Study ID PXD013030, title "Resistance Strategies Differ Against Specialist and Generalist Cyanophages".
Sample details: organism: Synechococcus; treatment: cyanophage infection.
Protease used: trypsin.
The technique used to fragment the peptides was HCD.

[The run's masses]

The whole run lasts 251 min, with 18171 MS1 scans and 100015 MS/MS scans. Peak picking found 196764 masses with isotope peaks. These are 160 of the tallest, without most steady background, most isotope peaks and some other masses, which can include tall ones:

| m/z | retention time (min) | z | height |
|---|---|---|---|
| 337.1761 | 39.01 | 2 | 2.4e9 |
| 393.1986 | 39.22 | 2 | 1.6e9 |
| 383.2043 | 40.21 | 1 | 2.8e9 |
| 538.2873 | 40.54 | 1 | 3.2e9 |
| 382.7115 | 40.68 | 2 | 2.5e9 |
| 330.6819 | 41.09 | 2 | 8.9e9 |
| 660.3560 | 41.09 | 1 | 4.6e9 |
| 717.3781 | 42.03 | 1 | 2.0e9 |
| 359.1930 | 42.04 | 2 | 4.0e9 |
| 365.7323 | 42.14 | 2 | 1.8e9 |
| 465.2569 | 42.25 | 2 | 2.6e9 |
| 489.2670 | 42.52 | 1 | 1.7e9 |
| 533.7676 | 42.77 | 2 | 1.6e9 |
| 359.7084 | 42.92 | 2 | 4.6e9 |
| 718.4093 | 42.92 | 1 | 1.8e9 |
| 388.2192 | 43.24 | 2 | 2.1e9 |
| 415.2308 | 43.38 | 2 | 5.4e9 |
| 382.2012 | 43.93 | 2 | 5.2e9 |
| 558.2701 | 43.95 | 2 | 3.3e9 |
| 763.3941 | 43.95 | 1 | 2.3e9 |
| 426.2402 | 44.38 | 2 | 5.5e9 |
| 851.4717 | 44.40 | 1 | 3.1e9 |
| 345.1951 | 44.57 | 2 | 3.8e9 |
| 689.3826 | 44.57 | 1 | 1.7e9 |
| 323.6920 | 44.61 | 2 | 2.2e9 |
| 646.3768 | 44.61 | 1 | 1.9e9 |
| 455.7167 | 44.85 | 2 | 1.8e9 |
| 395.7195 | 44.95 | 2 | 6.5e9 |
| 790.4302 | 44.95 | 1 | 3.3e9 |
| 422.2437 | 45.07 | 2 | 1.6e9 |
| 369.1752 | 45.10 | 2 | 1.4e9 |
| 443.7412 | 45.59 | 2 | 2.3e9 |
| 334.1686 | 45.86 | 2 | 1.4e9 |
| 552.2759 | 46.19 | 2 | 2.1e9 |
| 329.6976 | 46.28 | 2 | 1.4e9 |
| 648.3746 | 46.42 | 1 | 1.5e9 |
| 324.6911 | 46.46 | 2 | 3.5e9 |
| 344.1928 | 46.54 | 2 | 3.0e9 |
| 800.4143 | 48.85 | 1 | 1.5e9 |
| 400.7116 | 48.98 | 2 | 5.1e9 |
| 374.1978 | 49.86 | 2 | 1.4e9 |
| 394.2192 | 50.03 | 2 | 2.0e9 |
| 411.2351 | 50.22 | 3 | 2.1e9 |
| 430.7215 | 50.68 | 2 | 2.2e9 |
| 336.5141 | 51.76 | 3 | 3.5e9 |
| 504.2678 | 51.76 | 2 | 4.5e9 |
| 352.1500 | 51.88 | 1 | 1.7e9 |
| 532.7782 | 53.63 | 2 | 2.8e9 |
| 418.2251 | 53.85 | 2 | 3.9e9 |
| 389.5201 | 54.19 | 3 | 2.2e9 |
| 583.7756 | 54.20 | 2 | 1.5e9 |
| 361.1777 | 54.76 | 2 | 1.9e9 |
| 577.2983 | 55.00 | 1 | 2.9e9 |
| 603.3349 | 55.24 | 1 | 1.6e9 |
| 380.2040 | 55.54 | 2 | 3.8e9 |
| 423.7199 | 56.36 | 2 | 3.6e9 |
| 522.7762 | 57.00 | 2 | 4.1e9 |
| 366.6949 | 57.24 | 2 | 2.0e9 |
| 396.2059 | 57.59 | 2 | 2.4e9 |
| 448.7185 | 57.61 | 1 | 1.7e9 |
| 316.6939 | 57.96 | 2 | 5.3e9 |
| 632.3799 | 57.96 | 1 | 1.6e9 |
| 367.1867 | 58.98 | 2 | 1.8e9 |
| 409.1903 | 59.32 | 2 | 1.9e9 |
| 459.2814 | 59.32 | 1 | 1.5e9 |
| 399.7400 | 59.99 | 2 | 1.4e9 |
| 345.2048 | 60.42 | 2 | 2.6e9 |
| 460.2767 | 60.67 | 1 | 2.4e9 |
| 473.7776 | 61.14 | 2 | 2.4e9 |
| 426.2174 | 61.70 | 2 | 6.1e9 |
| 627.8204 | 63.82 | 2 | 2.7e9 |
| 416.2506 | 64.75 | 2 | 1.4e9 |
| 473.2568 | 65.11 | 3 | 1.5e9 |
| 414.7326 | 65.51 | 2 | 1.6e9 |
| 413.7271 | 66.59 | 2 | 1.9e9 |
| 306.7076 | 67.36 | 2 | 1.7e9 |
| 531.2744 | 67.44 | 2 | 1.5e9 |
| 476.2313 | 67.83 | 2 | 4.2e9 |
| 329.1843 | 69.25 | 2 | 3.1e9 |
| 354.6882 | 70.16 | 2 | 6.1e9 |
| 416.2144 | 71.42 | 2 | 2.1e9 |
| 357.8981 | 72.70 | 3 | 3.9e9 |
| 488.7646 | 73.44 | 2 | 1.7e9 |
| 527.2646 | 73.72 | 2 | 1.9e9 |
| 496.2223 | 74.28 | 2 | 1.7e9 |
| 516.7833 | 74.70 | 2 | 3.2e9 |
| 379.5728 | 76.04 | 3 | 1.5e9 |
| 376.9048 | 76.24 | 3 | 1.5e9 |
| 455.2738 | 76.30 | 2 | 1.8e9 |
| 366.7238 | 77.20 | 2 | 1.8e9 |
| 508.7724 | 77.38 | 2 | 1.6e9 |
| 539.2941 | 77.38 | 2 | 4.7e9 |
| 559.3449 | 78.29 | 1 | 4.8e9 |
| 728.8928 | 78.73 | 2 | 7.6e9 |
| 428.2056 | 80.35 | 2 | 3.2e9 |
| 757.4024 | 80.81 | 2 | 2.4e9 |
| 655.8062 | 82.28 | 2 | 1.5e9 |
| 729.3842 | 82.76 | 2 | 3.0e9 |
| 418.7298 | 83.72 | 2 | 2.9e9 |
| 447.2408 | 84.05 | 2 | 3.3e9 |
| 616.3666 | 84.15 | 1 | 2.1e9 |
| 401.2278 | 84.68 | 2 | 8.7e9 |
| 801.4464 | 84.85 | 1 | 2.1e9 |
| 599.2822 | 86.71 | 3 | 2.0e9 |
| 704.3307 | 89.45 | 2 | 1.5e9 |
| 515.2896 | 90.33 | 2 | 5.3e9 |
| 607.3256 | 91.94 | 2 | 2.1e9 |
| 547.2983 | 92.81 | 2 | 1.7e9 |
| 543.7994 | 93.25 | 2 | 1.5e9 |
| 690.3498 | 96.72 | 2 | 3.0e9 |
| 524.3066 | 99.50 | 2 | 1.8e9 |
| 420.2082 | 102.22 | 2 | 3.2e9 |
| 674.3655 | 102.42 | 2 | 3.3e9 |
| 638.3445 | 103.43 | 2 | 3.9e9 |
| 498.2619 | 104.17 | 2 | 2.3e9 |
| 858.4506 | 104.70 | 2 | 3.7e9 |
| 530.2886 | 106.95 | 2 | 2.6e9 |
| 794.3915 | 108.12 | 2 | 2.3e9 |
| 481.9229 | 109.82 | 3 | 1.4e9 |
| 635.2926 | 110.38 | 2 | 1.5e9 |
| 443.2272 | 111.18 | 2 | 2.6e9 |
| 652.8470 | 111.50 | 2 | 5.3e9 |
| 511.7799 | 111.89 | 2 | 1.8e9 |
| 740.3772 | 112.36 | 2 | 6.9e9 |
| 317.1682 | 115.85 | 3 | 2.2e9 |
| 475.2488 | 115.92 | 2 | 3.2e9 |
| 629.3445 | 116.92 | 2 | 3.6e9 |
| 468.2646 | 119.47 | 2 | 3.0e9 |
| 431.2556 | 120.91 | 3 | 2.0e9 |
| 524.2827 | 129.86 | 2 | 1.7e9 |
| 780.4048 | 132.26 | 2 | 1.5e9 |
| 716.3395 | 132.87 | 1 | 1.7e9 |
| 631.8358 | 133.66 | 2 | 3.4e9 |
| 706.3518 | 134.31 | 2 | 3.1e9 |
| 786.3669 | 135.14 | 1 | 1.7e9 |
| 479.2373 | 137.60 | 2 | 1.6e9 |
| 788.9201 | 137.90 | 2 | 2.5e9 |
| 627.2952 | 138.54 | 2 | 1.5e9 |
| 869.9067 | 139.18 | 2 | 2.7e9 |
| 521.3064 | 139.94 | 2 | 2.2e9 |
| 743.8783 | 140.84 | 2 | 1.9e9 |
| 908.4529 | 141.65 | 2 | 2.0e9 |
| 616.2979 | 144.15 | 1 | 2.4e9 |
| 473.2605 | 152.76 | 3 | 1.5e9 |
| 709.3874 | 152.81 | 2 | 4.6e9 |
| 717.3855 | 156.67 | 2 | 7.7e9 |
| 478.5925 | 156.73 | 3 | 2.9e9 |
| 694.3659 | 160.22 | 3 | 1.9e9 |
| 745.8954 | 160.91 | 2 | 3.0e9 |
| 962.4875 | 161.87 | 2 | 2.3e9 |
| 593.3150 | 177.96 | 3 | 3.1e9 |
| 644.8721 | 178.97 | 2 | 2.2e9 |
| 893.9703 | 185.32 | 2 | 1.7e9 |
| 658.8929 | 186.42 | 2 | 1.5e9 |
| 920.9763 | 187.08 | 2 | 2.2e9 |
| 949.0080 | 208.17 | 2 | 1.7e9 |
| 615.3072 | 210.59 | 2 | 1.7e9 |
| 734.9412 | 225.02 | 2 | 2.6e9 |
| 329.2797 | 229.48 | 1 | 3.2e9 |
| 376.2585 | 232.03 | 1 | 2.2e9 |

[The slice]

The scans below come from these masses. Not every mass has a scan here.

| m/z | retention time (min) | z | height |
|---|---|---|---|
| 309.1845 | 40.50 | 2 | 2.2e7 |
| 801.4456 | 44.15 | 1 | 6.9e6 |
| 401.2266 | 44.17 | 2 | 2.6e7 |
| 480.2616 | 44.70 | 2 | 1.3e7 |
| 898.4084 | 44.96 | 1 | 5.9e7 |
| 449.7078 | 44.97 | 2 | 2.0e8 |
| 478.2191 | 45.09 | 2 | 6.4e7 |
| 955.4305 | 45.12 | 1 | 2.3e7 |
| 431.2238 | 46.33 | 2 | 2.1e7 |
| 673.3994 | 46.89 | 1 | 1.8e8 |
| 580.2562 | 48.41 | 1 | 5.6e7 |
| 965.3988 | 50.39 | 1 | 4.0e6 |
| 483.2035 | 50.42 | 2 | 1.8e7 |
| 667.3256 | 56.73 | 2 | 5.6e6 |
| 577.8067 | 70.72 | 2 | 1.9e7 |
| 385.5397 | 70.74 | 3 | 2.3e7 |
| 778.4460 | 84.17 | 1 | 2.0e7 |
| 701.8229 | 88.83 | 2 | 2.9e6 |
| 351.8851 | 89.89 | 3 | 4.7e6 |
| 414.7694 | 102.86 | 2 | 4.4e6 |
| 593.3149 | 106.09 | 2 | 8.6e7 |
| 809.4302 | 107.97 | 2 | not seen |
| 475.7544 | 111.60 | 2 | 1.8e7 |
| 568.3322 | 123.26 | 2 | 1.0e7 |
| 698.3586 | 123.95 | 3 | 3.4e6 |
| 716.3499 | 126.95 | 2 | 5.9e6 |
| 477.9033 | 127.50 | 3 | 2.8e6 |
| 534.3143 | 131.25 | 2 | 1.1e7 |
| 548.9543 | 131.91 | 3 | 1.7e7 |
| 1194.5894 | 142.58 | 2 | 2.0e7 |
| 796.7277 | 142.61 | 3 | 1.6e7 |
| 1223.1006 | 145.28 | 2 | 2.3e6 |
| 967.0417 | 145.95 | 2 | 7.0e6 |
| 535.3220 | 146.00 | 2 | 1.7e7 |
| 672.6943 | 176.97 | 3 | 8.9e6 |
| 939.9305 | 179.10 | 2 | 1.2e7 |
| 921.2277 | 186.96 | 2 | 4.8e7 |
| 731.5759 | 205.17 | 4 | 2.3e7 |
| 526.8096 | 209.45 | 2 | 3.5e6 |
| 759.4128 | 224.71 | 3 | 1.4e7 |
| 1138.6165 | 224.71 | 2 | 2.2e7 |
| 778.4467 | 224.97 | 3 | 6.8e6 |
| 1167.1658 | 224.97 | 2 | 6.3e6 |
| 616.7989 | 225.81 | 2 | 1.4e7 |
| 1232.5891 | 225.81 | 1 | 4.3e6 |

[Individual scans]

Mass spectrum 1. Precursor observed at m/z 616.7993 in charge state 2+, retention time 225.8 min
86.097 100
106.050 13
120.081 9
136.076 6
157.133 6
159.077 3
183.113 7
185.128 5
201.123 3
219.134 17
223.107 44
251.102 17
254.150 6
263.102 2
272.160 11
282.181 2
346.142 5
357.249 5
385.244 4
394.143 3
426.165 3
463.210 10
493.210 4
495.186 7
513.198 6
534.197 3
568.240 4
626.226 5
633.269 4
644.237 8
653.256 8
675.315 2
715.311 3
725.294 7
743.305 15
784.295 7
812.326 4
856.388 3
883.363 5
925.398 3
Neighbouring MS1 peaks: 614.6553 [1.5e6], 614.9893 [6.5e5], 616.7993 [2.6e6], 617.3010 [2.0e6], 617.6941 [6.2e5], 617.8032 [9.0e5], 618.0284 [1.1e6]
Ion assignments: 86.097: imm. L/I; 106.050: y1; 120.081: imm. F; 136.076: imm. Y; 157.133: internal-AI-CO; 159.077: internal-SA; 185.128: internal-AI; 201.123: y2-H2O; 219.134: y2; 223.107: a2; 251.102: b2; 263.102: internal-FD; 272.160: y3-H2O; 346.142: internal-DMV; 385.244: internal-ISAI; 394.143: internal-FDM; 426.165: internal-YFD; 493.210: internal-FDMV; 495.186: b4-H2O; 513.198: b4; 626.226: b5-H2O; 644.237: b5; 715.311: a6; 725.294: b6-H2O; 743.305: b6; 856.388: b7
Matches:
  SYFDMVISAIS, probability 0.99

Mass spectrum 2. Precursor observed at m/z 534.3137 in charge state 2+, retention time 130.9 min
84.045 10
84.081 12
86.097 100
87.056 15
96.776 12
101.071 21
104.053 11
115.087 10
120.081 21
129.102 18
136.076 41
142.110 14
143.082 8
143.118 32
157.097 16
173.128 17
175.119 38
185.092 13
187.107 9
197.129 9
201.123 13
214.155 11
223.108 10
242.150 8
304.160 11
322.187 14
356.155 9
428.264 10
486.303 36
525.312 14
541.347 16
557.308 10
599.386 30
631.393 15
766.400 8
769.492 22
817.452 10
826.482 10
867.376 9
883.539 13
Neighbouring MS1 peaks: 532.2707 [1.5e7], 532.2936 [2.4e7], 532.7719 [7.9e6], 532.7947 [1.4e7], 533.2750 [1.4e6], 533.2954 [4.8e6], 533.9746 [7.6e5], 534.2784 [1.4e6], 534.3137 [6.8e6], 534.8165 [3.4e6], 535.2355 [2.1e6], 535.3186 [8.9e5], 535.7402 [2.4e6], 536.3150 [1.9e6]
Ion assignments: 86.097: imm. L/I; 87.056: imm. N; 157.097: a2; 175.119: y1; 185.092: b2; 356.155: b4; 486.303: y4; 525.312: prec-H2O++; 599.386: y5; 769.492: y7; 883.539: y8
Matches:
  SPNGIIPTLR, probability 0.99

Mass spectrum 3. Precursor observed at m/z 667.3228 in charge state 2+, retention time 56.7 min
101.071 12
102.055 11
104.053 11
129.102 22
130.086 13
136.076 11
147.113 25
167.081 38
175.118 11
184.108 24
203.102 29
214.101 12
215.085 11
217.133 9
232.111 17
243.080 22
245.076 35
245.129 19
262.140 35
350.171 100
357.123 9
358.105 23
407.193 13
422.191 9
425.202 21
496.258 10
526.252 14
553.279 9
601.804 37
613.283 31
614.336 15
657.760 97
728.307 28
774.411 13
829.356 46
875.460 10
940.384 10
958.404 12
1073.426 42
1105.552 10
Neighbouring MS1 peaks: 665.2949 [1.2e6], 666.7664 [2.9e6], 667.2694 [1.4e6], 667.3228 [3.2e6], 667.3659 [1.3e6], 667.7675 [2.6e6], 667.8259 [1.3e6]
Ion assignments: 101.071: imm. Q; 102.055: imm. E; 175.118: y1; 774.411: y7; 875.460: y8
Matches:
  TGGDQTSQAALER, probability 0.75

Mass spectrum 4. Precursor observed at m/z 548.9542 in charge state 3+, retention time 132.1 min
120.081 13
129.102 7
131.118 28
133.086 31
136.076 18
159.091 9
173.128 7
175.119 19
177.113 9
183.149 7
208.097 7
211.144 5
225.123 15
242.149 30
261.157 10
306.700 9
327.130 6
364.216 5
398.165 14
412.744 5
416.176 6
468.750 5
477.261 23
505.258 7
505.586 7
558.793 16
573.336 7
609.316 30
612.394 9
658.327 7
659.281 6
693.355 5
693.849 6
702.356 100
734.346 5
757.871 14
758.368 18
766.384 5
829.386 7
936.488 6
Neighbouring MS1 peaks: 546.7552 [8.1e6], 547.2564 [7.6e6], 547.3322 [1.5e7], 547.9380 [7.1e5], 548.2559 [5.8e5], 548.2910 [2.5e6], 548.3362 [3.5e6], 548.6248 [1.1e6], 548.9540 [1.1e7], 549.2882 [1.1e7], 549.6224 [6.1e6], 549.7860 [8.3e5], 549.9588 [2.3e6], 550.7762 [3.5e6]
Ion assignments: 136.076: imm. Y; 159.091: imm. W; 175.119: y1; 183.149: internal-PL-CO; 211.144: internal-PL; 225.123: b2-NH3; 242.149: b2; 306.700: y5++; 364.216: y6++; 468.750: y8-NH3++; 477.261: y8++; 558.793: y9++; 609.316: y10++; 612.394: y5; 693.355: y11-H2O++; 693.849: y11-NH3++; 702.356: y11++; 757.871: y12-NH3++; 758.368: y12-NH3++ isotope; 766.384: y12++; 936.488: y8-NH3
Matches:
  LQWTYPEDRPLAR, probability 0.99

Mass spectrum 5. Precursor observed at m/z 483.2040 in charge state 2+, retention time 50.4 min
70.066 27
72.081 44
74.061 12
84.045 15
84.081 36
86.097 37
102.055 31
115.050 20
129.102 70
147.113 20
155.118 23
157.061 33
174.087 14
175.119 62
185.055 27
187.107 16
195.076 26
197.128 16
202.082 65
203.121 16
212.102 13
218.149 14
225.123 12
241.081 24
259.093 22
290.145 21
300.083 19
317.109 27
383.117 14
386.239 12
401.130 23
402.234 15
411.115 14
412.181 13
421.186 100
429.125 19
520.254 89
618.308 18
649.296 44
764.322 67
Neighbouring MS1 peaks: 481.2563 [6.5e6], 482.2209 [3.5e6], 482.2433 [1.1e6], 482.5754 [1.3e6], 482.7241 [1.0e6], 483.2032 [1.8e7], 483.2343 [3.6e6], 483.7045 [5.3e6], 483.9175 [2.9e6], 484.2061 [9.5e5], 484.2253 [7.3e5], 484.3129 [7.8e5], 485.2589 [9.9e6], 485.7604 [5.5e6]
Ion assignments: 72.081: imm. V; 84.045: imm. E-H2O; 102.055: imm. E; 174.087: a2; 175.119: y1; 185.055: b2-NH3; 202.082: b2; 290.145: y2; 300.083: b3-NH3; 317.109: b3; 421.186: y3; 429.125: b4-NH3; 520.254: y4; 649.296: y5; 764.322: y6
Matches:
  SNDEVMDR, probability 0.99

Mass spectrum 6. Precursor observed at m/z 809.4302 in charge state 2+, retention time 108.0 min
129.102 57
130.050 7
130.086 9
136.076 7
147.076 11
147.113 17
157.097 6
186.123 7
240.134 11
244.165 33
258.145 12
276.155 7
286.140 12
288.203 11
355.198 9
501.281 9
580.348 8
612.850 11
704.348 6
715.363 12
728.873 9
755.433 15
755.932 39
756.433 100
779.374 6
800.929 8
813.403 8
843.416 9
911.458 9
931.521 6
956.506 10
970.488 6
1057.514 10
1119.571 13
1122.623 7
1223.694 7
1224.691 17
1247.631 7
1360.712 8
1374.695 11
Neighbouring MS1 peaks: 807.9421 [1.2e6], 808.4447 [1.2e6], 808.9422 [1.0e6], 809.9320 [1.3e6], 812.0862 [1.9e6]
Ion assignments: 129.102: y1-H2O; 130.086: y1-NH3; 136.076: imm. Y; 147.113: y1; 240.134: b2-H2O; 244.165: y2; 258.145: b2; 286.140: internal-AVD; 355.198: y3-H2O; 715.363: y7; 843.416: y8; 956.506: y9; 1119.571: y10; 1247.631: y11; 1360.712: y12; 1374.695: b12
Matches:
  KELQYLQGAVDEPK, probability 0.99

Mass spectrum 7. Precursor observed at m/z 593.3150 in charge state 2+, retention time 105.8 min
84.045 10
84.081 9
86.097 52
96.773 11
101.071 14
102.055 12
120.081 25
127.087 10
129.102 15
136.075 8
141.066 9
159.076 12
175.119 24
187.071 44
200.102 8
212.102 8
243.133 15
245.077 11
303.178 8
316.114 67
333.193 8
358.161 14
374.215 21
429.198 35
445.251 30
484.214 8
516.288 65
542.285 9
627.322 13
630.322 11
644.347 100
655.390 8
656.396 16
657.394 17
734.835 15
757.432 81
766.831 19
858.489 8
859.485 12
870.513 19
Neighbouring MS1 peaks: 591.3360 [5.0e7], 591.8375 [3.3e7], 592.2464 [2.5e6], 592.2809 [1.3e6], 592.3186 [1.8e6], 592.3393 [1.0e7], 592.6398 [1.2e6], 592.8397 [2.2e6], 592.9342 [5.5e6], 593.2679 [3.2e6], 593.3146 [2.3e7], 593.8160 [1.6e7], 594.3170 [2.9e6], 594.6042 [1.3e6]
Ion assignments: 84.045: imm. E-H2O; 86.097: imm. L/I; 101.071: imm. Q; 102.055: imm. E; 159.076: a2; 175.119: y1; 187.071: b2; 200.102: internal-QA; 243.133: internal-EL; 245.077: internal-DE; 303.178: y2; 316.114: b3; 358.161: internal-DEL; 374.215: y3; 429.198: b4; 445.251: y4; 516.288: y5; 542.285: b5; 627.322: y6-NH3; 644.347: y6; 757.432: y7; 870.513: y8
Matches:
  ADELLQAAAQR, probability 0.99

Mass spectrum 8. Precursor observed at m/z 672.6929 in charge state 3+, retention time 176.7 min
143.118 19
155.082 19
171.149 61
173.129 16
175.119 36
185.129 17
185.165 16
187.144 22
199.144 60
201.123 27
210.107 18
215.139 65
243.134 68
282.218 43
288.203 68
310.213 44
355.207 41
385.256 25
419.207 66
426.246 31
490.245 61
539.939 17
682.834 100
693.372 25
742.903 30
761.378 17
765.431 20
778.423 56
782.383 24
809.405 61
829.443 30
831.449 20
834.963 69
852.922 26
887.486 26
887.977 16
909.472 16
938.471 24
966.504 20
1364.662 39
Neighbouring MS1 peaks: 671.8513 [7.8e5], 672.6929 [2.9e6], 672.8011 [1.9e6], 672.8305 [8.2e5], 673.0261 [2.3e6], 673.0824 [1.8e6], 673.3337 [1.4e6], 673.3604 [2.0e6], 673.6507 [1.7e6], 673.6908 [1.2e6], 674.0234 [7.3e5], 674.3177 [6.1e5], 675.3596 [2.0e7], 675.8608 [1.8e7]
Ion assignments: 171.149: a2; 175.119: y1; 199.144: b2; 288.203: y2; 682.834: y11++; 693.372: b13++; 809.405: y14++; 829.443: y7; 852.922: y15++; 909.472: y16++; 966.504: y8; 1364.662: y11
Matches:
  VVISPGVPWDHPTLDDLR, probability 0.99

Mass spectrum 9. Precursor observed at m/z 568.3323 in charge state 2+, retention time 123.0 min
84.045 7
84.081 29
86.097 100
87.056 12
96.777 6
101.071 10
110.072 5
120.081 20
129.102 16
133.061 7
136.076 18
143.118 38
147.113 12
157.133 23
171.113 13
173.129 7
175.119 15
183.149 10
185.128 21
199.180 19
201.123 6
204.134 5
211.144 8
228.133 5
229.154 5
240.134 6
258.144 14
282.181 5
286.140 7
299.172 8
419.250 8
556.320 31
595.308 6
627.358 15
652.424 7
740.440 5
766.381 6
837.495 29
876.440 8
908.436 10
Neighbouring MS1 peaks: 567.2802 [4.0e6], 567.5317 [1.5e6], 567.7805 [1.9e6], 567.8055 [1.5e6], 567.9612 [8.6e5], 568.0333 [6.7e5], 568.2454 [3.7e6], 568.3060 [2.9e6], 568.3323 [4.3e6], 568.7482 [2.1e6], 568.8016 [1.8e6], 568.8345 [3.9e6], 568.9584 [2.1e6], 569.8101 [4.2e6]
Ion assignments: 86.097: imm. L/I; 87.056: imm. N; 143.118: internal-GL-CO; 157.133: a2; 171.113: internal-GL; 175.119: y1; 183.149: internal-PL-CO; 185.128: b2; 211.144: internal-PL; 228.133: internal-LN; 282.181: internal-PLA; 299.172: b3; 419.250: y8++; 556.320: y5; 627.358: y6; 740.440: y7; 837.495: y8
Matches:
  ALNPLAPGLNR, probability 0.99

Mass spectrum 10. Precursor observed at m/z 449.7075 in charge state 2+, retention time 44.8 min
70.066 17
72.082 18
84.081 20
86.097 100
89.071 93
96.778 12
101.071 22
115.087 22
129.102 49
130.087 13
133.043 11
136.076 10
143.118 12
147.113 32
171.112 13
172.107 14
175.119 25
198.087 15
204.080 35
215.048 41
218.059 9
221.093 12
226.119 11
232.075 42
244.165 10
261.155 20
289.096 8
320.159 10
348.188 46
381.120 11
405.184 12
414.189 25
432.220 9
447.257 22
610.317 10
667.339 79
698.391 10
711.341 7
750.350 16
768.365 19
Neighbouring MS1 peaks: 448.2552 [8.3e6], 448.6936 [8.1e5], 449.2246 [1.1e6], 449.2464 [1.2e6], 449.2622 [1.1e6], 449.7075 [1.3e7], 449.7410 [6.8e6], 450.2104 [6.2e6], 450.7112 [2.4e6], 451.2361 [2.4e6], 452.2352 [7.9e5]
Ion assignments: 72.082: imm. V; 84.081: imm. K-NH3; 129.102: y1-H2O; 130.087: y1-NH3; 133.043: imm. C(cam); 136.076: imm. Y; 147.113: y1; 204.080: a2; 232.075: b2; 261.155: y2; 289.096: b3; 320.159: internal-GYV; 348.188: y3; 381.120: internal-C(+57.02)GY; 405.184: y7-H2O++; 414.189: y7++; 447.257: y4; 610.317: y5; 667.339: y6
Matches:
  AC(+57.02)GYVSNK, probability 0.99

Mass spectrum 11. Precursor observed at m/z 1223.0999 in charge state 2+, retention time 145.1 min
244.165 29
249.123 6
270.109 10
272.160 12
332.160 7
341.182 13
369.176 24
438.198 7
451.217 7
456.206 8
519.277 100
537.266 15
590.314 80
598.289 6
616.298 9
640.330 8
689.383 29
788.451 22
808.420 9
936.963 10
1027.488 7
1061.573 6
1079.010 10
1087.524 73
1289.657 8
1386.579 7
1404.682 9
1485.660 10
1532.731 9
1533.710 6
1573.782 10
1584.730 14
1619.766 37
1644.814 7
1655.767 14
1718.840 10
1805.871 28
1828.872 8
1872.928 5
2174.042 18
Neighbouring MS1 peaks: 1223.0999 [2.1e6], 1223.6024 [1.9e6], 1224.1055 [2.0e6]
Ion assignments: 244.165: a2; 270.109: internal-PDG; 272.160: b2; 369.176: internal-PDGV; 456.206: internal-PDGVS; 519.277: y5; 590.314: y6; 640.330: b6; 689.383: y7; 788.451: y8; 808.420: b8-H2O; 1061.573: y10; 1079.010: y21-NH3++; 1087.524: y21++; 1289.657: y12; 1404.682: y13; 1532.731: y14; 1619.766: y15; 1718.840: y16; 1805.871: y17; 2174.042: y21
Matches:
  (+57.02)-TLPDGVSVSQDNNC(+57.02)IVVAPSTSK, probability 0.40

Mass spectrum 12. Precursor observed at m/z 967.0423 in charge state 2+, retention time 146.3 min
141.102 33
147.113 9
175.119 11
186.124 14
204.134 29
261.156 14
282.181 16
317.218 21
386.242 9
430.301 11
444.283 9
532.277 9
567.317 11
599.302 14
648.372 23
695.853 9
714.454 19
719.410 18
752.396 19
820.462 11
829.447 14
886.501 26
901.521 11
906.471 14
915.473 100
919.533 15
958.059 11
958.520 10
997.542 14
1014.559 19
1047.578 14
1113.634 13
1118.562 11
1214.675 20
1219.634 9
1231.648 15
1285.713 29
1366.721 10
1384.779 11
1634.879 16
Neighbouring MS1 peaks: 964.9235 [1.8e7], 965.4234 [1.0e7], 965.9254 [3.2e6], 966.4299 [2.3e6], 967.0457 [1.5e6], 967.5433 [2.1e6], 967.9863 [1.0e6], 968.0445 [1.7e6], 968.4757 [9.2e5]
Ion assignments: no assignments
Matches: not identified

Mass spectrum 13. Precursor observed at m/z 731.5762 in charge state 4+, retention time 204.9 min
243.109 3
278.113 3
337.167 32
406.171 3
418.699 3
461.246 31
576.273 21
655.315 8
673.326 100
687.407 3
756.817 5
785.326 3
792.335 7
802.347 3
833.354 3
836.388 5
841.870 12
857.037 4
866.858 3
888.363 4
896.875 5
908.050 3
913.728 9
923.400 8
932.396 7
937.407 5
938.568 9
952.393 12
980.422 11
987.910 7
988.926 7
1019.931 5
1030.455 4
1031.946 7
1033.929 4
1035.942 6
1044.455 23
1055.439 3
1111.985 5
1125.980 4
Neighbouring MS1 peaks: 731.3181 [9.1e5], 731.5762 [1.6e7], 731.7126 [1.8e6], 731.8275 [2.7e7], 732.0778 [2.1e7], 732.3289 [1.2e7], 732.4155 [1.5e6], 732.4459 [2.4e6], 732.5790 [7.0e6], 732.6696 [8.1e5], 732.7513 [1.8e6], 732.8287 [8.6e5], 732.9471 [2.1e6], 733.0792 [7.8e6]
Ion assignments: no assignments
Matches: no confident match

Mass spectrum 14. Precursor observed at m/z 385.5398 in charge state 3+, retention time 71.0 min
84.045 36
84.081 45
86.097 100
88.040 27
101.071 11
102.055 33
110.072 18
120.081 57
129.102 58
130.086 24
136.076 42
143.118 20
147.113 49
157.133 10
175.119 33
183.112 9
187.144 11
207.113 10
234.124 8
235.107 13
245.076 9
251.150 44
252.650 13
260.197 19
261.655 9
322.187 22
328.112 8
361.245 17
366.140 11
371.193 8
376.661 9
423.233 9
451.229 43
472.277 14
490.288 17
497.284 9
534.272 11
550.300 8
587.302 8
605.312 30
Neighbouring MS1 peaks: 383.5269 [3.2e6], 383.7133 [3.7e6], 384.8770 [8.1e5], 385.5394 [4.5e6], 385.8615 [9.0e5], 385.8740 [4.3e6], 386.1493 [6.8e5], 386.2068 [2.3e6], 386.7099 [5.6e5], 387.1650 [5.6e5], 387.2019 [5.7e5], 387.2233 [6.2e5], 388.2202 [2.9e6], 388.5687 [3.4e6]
Ion assignments: 84.045: imm. E-H2O; 84.081: imm. K-NH3; 86.097: imm. L/I; 88.040: imm. D; 102.055: imm. E; 110.072: imm. H; 129.102: y1-H2O; 130.086: y1-NH3; 147.113: y1; 245.076: internal-DE; 251.150: b2; 260.197: y2; 322.187: b3; 361.245: y3; 423.233: a4; 451.229: b4; 472.277: y4-H2O; 490.288: y4; 550.300: b5; 587.302: y5-H2O; 605.312: y5
Matches:
  LHAEVDETIK, probability 0.99

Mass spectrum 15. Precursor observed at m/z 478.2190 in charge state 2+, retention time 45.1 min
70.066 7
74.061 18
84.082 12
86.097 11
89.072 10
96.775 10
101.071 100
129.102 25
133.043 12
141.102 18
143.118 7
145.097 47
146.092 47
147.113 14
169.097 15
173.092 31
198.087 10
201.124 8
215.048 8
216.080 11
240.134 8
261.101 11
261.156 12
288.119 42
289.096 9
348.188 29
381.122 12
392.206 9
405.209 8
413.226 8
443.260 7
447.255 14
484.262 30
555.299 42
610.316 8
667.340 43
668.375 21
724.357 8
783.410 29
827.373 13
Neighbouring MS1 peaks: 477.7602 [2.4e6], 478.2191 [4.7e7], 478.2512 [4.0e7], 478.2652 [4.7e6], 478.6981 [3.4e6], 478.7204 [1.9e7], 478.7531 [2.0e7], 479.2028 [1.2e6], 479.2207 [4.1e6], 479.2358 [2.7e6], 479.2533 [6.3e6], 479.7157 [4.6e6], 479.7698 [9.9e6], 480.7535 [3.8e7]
Relative to scan 10, this peptide measures about 57.02 Da heavier. The peaks in common include that scan's y1, y2, y3, y4, y5 and y6. Shifted by that mass: that scan's b2 to 289.096.
Ion assignments: 84.082: imm. K-NH3; 101.071: a1; 129.102: y1-H2O; 133.043: imm. C(cam); 147.113: y1; 261.101: a2; 261.156: y2; 289.096: b2; 348.188: y3; 381.122: internal-C(+57.02)GY; 447.255: y4; 610.316: y5; 667.340: y6; 827.373: y7
Matches:
  (+57.02)-AC(+57.02)GYVSNK, probability 0.85

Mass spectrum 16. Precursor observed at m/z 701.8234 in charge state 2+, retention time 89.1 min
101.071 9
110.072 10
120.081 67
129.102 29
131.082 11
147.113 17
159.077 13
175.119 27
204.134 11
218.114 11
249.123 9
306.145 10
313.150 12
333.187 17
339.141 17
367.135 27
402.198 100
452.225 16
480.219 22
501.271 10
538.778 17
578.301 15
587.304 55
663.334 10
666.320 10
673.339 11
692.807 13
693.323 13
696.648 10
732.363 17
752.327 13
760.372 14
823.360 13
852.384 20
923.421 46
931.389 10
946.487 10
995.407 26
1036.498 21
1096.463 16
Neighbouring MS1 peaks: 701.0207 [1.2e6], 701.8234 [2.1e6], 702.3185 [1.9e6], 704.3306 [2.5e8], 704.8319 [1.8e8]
Ion assignments: 110.072: imm. H; 120.081: imm. F; 175.119: y1; 333.187: y3; 339.141: a4; 367.135: b4; 452.225: a5; 480.219: b5; 666.320: y6; 852.384: y8; 923.421: y9; 1036.498: y10
Matches:
  GDGHIAADFADGTR, probability 0.90

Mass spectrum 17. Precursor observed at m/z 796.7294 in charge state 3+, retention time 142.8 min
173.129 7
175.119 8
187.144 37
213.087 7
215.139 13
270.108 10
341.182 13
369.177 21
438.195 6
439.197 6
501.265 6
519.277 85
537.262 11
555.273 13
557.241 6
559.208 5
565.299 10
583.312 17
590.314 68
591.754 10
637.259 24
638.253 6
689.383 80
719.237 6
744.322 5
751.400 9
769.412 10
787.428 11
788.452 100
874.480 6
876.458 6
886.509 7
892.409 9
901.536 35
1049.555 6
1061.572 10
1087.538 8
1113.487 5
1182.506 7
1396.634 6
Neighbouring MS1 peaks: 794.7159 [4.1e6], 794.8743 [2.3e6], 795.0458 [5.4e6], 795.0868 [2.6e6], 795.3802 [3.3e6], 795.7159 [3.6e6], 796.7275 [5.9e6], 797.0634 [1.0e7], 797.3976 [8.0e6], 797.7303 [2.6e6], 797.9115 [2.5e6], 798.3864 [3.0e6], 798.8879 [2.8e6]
Ion assignments: 187.144: a2; 213.087: internal-PD; 215.139: b2; 270.108: internal-PDG; 369.177: internal-PDGV; 501.265: y5-H2O; 519.277: y5; 565.299: b6-H2O; 583.312: b6; 590.314: y6; 689.383: y7; 751.400: b8-H2O; 769.412: b8; 788.452: y8; 901.536: y9; 1061.572: y10
Matches:
  TLPDGVSVSQDNNC(+57.02)IVVAPSTSK, probability 0.90

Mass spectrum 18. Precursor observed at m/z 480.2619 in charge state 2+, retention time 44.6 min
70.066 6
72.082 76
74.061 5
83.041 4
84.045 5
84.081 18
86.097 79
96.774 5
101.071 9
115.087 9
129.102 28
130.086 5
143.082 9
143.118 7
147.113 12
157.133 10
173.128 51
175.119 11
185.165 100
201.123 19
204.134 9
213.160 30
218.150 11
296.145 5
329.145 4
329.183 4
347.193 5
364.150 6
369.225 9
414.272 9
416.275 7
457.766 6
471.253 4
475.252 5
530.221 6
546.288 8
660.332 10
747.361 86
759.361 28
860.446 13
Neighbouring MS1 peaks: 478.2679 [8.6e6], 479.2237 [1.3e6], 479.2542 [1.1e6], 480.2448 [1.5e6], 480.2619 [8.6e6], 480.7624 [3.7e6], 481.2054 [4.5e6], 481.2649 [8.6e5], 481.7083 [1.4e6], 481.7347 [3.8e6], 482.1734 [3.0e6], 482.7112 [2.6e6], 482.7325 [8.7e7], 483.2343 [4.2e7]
Ion assignments: 72.082: imm. V; 84.045: imm. E-H2O; 84.081: imm. K-NH3; 86.097: imm. L/I; 101.071: imm. Q; 129.102: y1-H2O; 130.086: y1-NH3; 147.113: y1; 185.165: a2; 201.123: y2-NH3; 213.160: b2; 218.150: y2; 329.145: internal-AQE; 329.183: y3-H2O; 347.193: y3; 471.253: prec-H2O++; 475.252: y4; 546.288: y5; 660.332: y6; 747.361: y7; 860.446: y8
Matches:
  VLSNAQEAK, probability 0.98

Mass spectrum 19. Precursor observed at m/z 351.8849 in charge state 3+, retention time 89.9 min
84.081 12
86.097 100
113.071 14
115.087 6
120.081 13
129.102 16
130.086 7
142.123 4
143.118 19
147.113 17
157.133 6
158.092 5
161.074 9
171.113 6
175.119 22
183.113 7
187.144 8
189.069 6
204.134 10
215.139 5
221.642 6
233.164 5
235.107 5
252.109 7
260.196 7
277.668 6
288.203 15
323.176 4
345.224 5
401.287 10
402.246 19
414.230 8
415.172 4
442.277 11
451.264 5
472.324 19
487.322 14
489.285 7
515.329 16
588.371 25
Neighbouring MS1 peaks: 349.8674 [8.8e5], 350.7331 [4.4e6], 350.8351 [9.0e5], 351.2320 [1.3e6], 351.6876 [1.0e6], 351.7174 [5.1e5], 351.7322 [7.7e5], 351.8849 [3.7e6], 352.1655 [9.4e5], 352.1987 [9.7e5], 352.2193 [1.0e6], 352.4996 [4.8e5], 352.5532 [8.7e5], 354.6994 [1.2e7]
Ion assignments: 84.081: imm. K-NH3; 86.097: imm. L/I; 143.118: a2; 158.092: y1-NH3; 171.113: b2; 175.119: y1; 288.203: y2; 401.287: y3; 414.230: b4; 472.324: y4
Matches:
  AVKDPAAILR, probability 0.99

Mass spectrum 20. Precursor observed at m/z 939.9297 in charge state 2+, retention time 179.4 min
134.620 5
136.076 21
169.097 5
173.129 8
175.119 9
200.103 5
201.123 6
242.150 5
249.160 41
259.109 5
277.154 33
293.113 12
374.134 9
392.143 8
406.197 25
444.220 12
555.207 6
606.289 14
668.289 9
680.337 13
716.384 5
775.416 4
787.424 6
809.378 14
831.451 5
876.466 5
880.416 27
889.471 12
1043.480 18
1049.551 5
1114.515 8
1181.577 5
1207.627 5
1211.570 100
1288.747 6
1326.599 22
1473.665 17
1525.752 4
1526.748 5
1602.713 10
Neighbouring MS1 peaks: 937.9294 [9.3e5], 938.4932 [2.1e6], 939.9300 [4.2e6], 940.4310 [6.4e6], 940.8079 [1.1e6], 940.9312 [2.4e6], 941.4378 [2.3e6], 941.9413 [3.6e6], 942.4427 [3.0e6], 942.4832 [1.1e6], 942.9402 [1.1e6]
Ion assignments: no assignments
Matches: unknown

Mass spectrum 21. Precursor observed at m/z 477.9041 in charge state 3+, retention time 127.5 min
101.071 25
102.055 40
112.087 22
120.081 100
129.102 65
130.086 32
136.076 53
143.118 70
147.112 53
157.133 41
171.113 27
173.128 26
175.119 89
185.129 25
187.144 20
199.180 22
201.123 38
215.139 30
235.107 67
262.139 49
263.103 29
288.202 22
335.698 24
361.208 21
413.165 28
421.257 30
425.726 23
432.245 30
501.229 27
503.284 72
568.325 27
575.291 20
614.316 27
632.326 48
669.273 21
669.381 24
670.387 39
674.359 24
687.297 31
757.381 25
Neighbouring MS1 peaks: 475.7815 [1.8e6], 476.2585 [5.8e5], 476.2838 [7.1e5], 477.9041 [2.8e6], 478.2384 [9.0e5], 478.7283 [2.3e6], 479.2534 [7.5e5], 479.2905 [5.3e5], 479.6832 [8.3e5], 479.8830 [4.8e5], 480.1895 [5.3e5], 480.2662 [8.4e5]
Ion assignments: 101.071: a1; 102.055: imm. E; 129.102: y1-H2O; 130.086: y1-NH3; 147.112: y1; 262.139: y2; 361.208: y3; 413.165: b4-NH3; 432.245: y4; 501.229: b5; 503.284: y5; 614.316: y6-H2O; 632.326: y6; 687.297: b7
Matches:
  QTEAAADLEAAVDK, probability 0.99

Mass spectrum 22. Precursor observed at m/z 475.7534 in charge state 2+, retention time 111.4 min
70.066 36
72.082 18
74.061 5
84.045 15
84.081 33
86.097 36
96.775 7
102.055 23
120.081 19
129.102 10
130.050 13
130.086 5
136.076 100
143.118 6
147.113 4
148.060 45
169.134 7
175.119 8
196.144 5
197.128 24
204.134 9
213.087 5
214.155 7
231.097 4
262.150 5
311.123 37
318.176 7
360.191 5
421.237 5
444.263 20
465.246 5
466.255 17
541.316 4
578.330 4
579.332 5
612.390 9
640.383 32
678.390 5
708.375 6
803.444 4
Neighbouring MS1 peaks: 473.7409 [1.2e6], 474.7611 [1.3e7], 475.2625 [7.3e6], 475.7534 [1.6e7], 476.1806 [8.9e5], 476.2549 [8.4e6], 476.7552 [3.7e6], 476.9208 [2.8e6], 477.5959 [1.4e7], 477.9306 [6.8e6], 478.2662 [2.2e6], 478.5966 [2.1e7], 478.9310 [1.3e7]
Ion assignments: 70.066: imm. P; 72.082: imm. V; 84.045: imm. E-H2O; 84.081: imm. K-NH3; 86.097: imm. L/I; 102.055: imm. E; 130.050: y1-H2O; 136.076: imm. Y; 148.060: y1; 169.134: internal-PV-CO; 197.128: internal-PV; 311.123: y2; 360.191: internal-PVY; 444.263: b4; 541.316: b5; 612.390: a6; 640.383: b6; 803.444: b7
Matches:
  KAMLPVYE, probability 0.95

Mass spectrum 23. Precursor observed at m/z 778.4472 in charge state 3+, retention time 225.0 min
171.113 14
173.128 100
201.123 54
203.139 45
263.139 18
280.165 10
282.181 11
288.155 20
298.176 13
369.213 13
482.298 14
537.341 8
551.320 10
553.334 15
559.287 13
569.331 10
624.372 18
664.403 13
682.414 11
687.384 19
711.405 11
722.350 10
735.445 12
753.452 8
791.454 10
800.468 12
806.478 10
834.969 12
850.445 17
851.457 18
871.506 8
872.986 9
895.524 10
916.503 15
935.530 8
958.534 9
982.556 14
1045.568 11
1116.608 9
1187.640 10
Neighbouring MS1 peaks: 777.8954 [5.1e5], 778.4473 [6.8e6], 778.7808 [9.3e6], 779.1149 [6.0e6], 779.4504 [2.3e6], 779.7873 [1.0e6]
Ion assignments: 171.113: internal-VA; 173.128: a2; 201.123: b2; 203.139: y2; 263.139: internal-YV; 280.165: internal-SPL-H2O; 282.181: internal-PLA; 288.155: b3; 298.176: internal-SPL; 369.213: internal-SPLA; 537.341: internal-PLALAA; 551.320: b6-H2O; 559.287: internal-PVTFN; 569.331: b6; 664.403: b7-H2O; 682.414: b7; 722.350: internal-PVTFNY; 735.445: b8-H2O; 753.452: b8; 806.478: b9-H2O
Matches:
  TVSPLALAASSAIKPVTFNYVAL, probability 0.90

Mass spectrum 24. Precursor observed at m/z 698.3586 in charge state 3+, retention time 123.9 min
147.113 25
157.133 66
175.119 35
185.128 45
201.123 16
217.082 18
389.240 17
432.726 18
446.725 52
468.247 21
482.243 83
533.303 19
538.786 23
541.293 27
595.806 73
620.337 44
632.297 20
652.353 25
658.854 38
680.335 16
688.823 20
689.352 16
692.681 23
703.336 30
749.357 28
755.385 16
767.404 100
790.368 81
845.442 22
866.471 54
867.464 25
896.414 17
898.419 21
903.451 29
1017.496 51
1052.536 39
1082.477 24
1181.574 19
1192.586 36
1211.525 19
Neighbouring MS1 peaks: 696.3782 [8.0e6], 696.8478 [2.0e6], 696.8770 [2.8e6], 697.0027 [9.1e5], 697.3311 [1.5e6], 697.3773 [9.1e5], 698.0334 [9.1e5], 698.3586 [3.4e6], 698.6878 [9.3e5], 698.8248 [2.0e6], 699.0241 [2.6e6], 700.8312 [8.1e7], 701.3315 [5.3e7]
Ion assignments: 157.133: internal-AI-CO; 175.119: y1; 185.128: internal-AI; 201.123: internal-IS; 217.082: internal-SE; 446.725: b7++; 482.243: b8++; 538.786: b9++; 595.806: b10++; 632.297: y5; 652.353: b11++; 692.681: prec-NH3+++; 703.336: y6; 755.385: b6; 790.368: y7; 845.442: b15++; 903.451: y8; 1017.496: y9
Matches:
  WSERPVHAINISAVENDR, probability 0.99

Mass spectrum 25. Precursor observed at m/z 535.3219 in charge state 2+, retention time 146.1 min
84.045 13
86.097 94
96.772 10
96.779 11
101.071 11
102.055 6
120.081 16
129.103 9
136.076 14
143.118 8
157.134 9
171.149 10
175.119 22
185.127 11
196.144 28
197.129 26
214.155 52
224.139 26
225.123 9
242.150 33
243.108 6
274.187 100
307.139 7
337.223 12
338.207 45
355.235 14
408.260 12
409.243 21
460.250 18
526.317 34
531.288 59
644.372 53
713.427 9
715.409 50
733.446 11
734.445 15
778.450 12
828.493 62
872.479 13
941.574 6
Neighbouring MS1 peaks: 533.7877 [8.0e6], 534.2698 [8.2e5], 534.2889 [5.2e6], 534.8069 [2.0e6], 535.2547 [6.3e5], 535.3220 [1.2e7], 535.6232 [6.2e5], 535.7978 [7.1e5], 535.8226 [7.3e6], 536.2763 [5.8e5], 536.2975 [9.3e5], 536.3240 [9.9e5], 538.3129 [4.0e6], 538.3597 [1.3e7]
Ion assignments: 84.045: imm. Q-NH3; 86.097: imm. L/I; 101.071: a1; 157.134: internal-LA-CO; 175.119: y1; 185.127: internal-LA; 214.155: a2; 224.139: b2-H2O; 225.123: b2-NH3; 242.150: b2; 274.187: y2; 337.223: b3-H2O; 338.207: b3-NH3; 355.235: b3; 408.260: b4-H2O; 409.243: b4-NH3; 460.250: y4; 526.317: prec-H2O++; 531.288: y5; 644.372: y6; 715.409: y7; 778.450: b8-H2O; 828.493: y8; 941.574: y9
Matches:
  QLLALAADVR, probability 0.99

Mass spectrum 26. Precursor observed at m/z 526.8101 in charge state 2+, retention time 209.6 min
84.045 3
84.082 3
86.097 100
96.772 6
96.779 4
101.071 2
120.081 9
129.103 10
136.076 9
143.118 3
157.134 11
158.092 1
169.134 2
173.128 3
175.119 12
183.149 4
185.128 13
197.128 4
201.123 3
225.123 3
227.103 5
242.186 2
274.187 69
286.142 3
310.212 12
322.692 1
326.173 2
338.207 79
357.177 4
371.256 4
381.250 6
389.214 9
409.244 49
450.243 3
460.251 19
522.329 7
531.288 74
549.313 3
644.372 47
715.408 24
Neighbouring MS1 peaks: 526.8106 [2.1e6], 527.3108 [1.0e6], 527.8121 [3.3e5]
Against scan 25, the neutral mass is about 17.02 Da lighter. The peaks in common include that scan's y1, y2, y4, y5, y6 and y7. Shifted by that mass: that scan's b2 to 225.123, b3 to 338.207.
Ion assignments: 84.045: a1; 86.097: imm. L/I; 101.071: imm. Q; 157.134: internal-LA-CO; 158.092: y1-NH3; 175.119: y1; 185.128: internal-LA; 197.128: a2; 225.123: b2; 274.187: y2; 286.142: internal-ADV; 310.212: a3; 322.692: y6++; 338.207: b3; 357.177: internal-AADV; 381.250: a4; 389.214: y3; 409.244: b4; 460.251: y4; 522.329: b5; 531.288: y5; 644.372: y6; 715.408: y7
Matches:
  (-17.03)-QLLALAADVR, probability 0.99

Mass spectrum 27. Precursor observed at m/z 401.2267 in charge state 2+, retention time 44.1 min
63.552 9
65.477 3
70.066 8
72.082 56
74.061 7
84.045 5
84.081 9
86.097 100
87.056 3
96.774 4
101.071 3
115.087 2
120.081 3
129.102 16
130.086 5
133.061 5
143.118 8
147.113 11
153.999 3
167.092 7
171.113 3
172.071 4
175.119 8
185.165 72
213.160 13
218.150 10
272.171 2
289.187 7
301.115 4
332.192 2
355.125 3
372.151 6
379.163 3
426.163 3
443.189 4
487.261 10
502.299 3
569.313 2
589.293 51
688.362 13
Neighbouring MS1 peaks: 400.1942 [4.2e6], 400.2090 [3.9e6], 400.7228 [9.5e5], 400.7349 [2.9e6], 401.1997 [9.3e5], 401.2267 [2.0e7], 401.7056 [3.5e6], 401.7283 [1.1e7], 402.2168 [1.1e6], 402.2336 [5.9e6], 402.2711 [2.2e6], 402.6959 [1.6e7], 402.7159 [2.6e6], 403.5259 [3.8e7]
Ion assignments: 72.082: imm. V; 84.045: imm. E-H2O; 84.081: imm. K-NH3; 86.097: imm. L/I; 87.056: imm. N; 129.102: y1-H2O; 130.086: y1-NH3; 147.113: y1; 172.071: internal-GN; 185.165: a2; 213.160: b2; 218.150: y2; 289.187: y3; 301.115: internal-GNE; 372.151: internal-GNEA; 589.293: y6; 688.362: y7
Matches:
  LVGNEAAK, probability 0.99

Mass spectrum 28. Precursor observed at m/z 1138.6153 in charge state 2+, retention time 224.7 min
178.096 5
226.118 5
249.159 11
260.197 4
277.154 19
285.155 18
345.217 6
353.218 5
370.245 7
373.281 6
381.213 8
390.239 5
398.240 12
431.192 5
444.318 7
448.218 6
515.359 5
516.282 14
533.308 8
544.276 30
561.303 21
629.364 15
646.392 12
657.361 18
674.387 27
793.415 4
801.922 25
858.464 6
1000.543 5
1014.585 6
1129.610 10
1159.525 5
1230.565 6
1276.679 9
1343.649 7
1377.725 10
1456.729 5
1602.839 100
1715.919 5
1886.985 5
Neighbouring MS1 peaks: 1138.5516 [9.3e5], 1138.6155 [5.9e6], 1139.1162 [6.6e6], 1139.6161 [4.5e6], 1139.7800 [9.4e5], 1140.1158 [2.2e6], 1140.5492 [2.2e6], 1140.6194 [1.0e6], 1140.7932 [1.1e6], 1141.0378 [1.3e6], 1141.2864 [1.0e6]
Ion assignments: 226.118: internal-PQ; 249.159: a2; 260.197: y2; 277.154: b2; 285.155: internal-IGN; 373.281: y3; 390.239: b3; 398.240: internal-IGNL; 444.318: y4; 448.218: internal-YIGN; 515.359: y5; 533.308: a5; 544.276: b5-NH3; 561.303: b5; 646.392: a6; 657.361: b6-NH3; 674.387: b6; 793.415: y14-NH3++; 801.922: y14++; 858.464: y15++; 1000.543: b9; 1014.585: y9; 1129.610: y10; 1276.679: y11; 1377.725: y12; 1602.839: y14; 1715.919: y15; 1886.985: y17
Matches:
  LYIGNLPQTFDEQELAALIK, probability 0.99

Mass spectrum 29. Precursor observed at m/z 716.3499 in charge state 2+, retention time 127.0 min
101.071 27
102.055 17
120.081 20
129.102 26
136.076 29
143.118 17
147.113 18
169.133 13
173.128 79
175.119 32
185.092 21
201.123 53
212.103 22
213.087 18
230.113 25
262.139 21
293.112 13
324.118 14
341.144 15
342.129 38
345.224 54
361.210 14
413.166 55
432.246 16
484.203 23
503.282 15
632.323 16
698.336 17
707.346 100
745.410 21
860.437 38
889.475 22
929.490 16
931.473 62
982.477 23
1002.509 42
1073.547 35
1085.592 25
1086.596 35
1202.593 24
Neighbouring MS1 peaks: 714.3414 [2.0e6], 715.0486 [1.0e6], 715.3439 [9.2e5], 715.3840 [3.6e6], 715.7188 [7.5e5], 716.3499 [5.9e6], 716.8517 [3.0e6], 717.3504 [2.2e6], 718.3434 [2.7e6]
The same neutral mass as scan 21, in a different charge state. Shared peaks include scan 21's y1, y2, y3, y4, y5 and y6.
Ion assignments: 101.071: a1; 102.055: imm. E; 129.102: y1-H2O; 147.113: y1; 212.103: b2-H2O; 213.087: b2-NH3; 230.113: b2; 262.139: y2; 341.144: b3-H2O; 342.129: b3-NH3; 361.210: y3; 413.166: b4-NH3; 432.246: y4; 484.203: b5-NH3; 503.282: y5; 632.323: y6; 707.346: prec-H2O++; 745.410: y7; 860.437: y8; 931.473: y9; 1002.509: y10; 1073.547: y11; 1202.593: y12
Matches:
  QTEAAADLEAAVDK, probability 0.99

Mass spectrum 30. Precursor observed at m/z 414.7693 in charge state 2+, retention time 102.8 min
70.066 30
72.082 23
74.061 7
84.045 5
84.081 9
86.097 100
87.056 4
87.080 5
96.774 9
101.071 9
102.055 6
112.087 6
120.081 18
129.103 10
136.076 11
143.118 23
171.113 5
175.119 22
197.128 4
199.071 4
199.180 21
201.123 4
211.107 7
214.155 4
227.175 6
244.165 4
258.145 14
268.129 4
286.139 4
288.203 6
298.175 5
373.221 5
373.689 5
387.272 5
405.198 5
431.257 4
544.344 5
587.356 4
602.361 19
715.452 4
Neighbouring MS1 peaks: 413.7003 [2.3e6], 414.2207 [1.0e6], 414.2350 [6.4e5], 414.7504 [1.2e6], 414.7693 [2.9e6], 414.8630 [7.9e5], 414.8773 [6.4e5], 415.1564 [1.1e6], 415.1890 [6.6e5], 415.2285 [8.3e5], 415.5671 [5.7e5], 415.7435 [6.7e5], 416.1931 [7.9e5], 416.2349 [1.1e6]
Ion assignments: 72.082: imm. V; 74.061: imm. T; 86.097: imm. L/I; 87.056: imm. N; 112.087: imm. R-NH3; 175.119: y1; 199.180: a2; 227.175: b2; 387.272: y3; 602.361: y5; 715.452: y6
Matches:
  LLNTLVR, probability 0.85

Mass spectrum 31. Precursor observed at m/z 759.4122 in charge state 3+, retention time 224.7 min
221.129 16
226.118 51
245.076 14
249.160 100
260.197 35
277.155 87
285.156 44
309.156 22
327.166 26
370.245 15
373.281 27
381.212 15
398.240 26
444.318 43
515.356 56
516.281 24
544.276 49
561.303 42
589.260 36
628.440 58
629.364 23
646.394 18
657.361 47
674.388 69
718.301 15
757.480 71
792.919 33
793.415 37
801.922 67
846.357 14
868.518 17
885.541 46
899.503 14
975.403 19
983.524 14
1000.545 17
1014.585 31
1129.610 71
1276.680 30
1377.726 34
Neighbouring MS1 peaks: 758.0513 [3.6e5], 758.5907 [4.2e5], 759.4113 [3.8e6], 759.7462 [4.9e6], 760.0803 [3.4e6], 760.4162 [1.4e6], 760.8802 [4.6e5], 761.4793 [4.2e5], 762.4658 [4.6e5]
The same neutral mass as scan 28, at another charge and at about the same time. Recurring here: scan 28's y3, y4, y5, y9, y10, y11, y12 and y14++.
Ion assignments: 226.118: internal-PQ; 245.076: internal-DE; 249.160: a2; 260.197: y2; 277.155: b2; 285.156: internal-IGN; 309.156: internal-PQT-H2O; 327.166: internal-PQT; 373.281: y3; 398.240: internal-IGNL; 444.318: y4; 515.356: y5; 544.276: b5-NH3; 561.303: b5; 589.260: internal-PQTFD; 628.440: y6; 646.394: a6; 657.361: b6-NH3; 674.388: b6; 718.301: internal-PQTFDE; 757.480: y7; 792.919: y14-H2O++; 793.415: y14-NH3++; 801.922: y14++; 868.518: y8-NH3; 885.541: y8; 899.503: b8; 983.524: b9-NH3; 1000.545: b9; 1014.585: y9; 1129.610: y10; 1276.680: y11; 1377.726: y12
Matches:
  LYIGNLPQTFDEQELAALIK, probability 0.99

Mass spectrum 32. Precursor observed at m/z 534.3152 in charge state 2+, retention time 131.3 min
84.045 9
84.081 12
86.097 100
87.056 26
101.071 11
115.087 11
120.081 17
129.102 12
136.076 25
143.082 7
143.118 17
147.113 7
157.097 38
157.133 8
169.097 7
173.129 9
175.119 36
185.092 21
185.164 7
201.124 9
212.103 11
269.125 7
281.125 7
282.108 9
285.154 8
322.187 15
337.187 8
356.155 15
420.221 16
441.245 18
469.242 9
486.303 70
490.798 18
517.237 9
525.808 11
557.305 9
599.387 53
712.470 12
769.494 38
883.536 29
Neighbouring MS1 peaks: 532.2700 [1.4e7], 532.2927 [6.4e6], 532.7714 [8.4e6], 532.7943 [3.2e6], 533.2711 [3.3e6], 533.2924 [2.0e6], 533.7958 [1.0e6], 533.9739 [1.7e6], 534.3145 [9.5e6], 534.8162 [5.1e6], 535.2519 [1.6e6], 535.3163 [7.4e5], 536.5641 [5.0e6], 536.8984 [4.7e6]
Same precursor as scan 2 and at about the same time. Recurring here: that scan's b2, b4, y1, y4, y5, y7 and y8.
Ion assignments: 86.097: imm. L/I; 87.056: imm. N; 157.097: a2; 175.119: y1; 185.092: b2; 212.103: internal-PN; 269.125: internal-PNG; 281.125: b3-H2O; 282.108: b3-NH3; 285.154: internal-NGI; 356.155: b4; 441.245: a5; 469.242: b5; 486.303: y4; 490.798: y9++; 599.387: y5; 712.470: y6; 769.494: y7; 883.536: y8
Matches:
  SPNGIIPTLR, probability 0.99

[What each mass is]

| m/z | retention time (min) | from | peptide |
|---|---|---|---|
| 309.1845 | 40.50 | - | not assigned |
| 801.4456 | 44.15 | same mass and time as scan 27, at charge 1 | LVGNEAAK |
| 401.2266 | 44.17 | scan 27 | LVGNEAAK |
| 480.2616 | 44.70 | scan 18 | VLSNAQEAK |
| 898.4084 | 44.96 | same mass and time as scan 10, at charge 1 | AC(+57.02)GYVSNK |
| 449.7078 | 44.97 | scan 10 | AC(+57.02)GYVSNK |
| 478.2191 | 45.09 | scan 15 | (+57.02)-AC(+57.02)GYVSNK |
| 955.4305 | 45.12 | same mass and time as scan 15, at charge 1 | (+57.02)-AC(+57.02)GYVSNK |
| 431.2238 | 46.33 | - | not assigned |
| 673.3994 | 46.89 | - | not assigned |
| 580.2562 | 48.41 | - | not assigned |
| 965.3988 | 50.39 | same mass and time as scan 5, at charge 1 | SNDEVMDR |
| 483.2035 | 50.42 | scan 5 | SNDEVMDR |
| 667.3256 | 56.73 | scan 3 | TGGDQTSQAALER (uncertain) |
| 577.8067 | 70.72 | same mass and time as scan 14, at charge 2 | LHAEVDETIK |
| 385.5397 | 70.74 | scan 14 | LHAEVDETIK |
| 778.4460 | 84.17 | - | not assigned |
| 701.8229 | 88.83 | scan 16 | GDGHIAADFADGTR |
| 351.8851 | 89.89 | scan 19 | AVKDPAAILR |
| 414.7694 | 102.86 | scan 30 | LLNTLVR |
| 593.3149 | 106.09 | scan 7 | ADELLQAAAQR |
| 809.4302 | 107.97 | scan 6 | KELQYLQGAVDEPK |
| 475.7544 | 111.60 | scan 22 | KAMLPVYE |
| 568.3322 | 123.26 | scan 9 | ALNPLAPGLNR |
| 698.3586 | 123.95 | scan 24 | WSERPVHAINISAVENDR |
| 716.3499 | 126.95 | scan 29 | QTEAAADLEAAVDK |
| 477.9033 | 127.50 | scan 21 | QTEAAADLEAAVDK |
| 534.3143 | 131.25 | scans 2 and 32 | SPNGIIPTLR |
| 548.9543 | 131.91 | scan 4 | LQWTYPEDRPLAR |
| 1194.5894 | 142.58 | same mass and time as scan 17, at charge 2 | TLPDGVSVSQDNNC(+57.02)IVVAPSTSK |
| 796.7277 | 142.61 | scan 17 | TLPDGVSVSQDNNC(+57.02)IVVAPSTSK |
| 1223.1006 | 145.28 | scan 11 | (+57.02)-TLPDGVSVSQDNNC(+57.02)IVVAPSTSK (only a guess) |
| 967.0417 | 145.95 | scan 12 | not assigned |
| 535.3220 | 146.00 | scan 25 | QLLALAADVR |
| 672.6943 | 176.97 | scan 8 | VVISPGVPWDHPTLDDLR |
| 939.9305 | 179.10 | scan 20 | not assigned |
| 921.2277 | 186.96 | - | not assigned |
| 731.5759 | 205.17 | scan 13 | not assigned |
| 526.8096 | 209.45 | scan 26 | (-17.03)-QLLALAADVR |
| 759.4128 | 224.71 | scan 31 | LYIGNLPQTFDEQELAALIK |
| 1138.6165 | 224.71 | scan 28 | LYIGNLPQTFDEQELAALIK |
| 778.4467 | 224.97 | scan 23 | TVSPLALAASSAIKPVTFNYVAL |
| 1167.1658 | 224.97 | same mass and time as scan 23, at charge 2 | TVSPLALAASSAIKPVTFNYVAL |
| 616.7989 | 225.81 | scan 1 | SYFDMVISAIS |
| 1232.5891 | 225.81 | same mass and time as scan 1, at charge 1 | SYFDMVISAIS |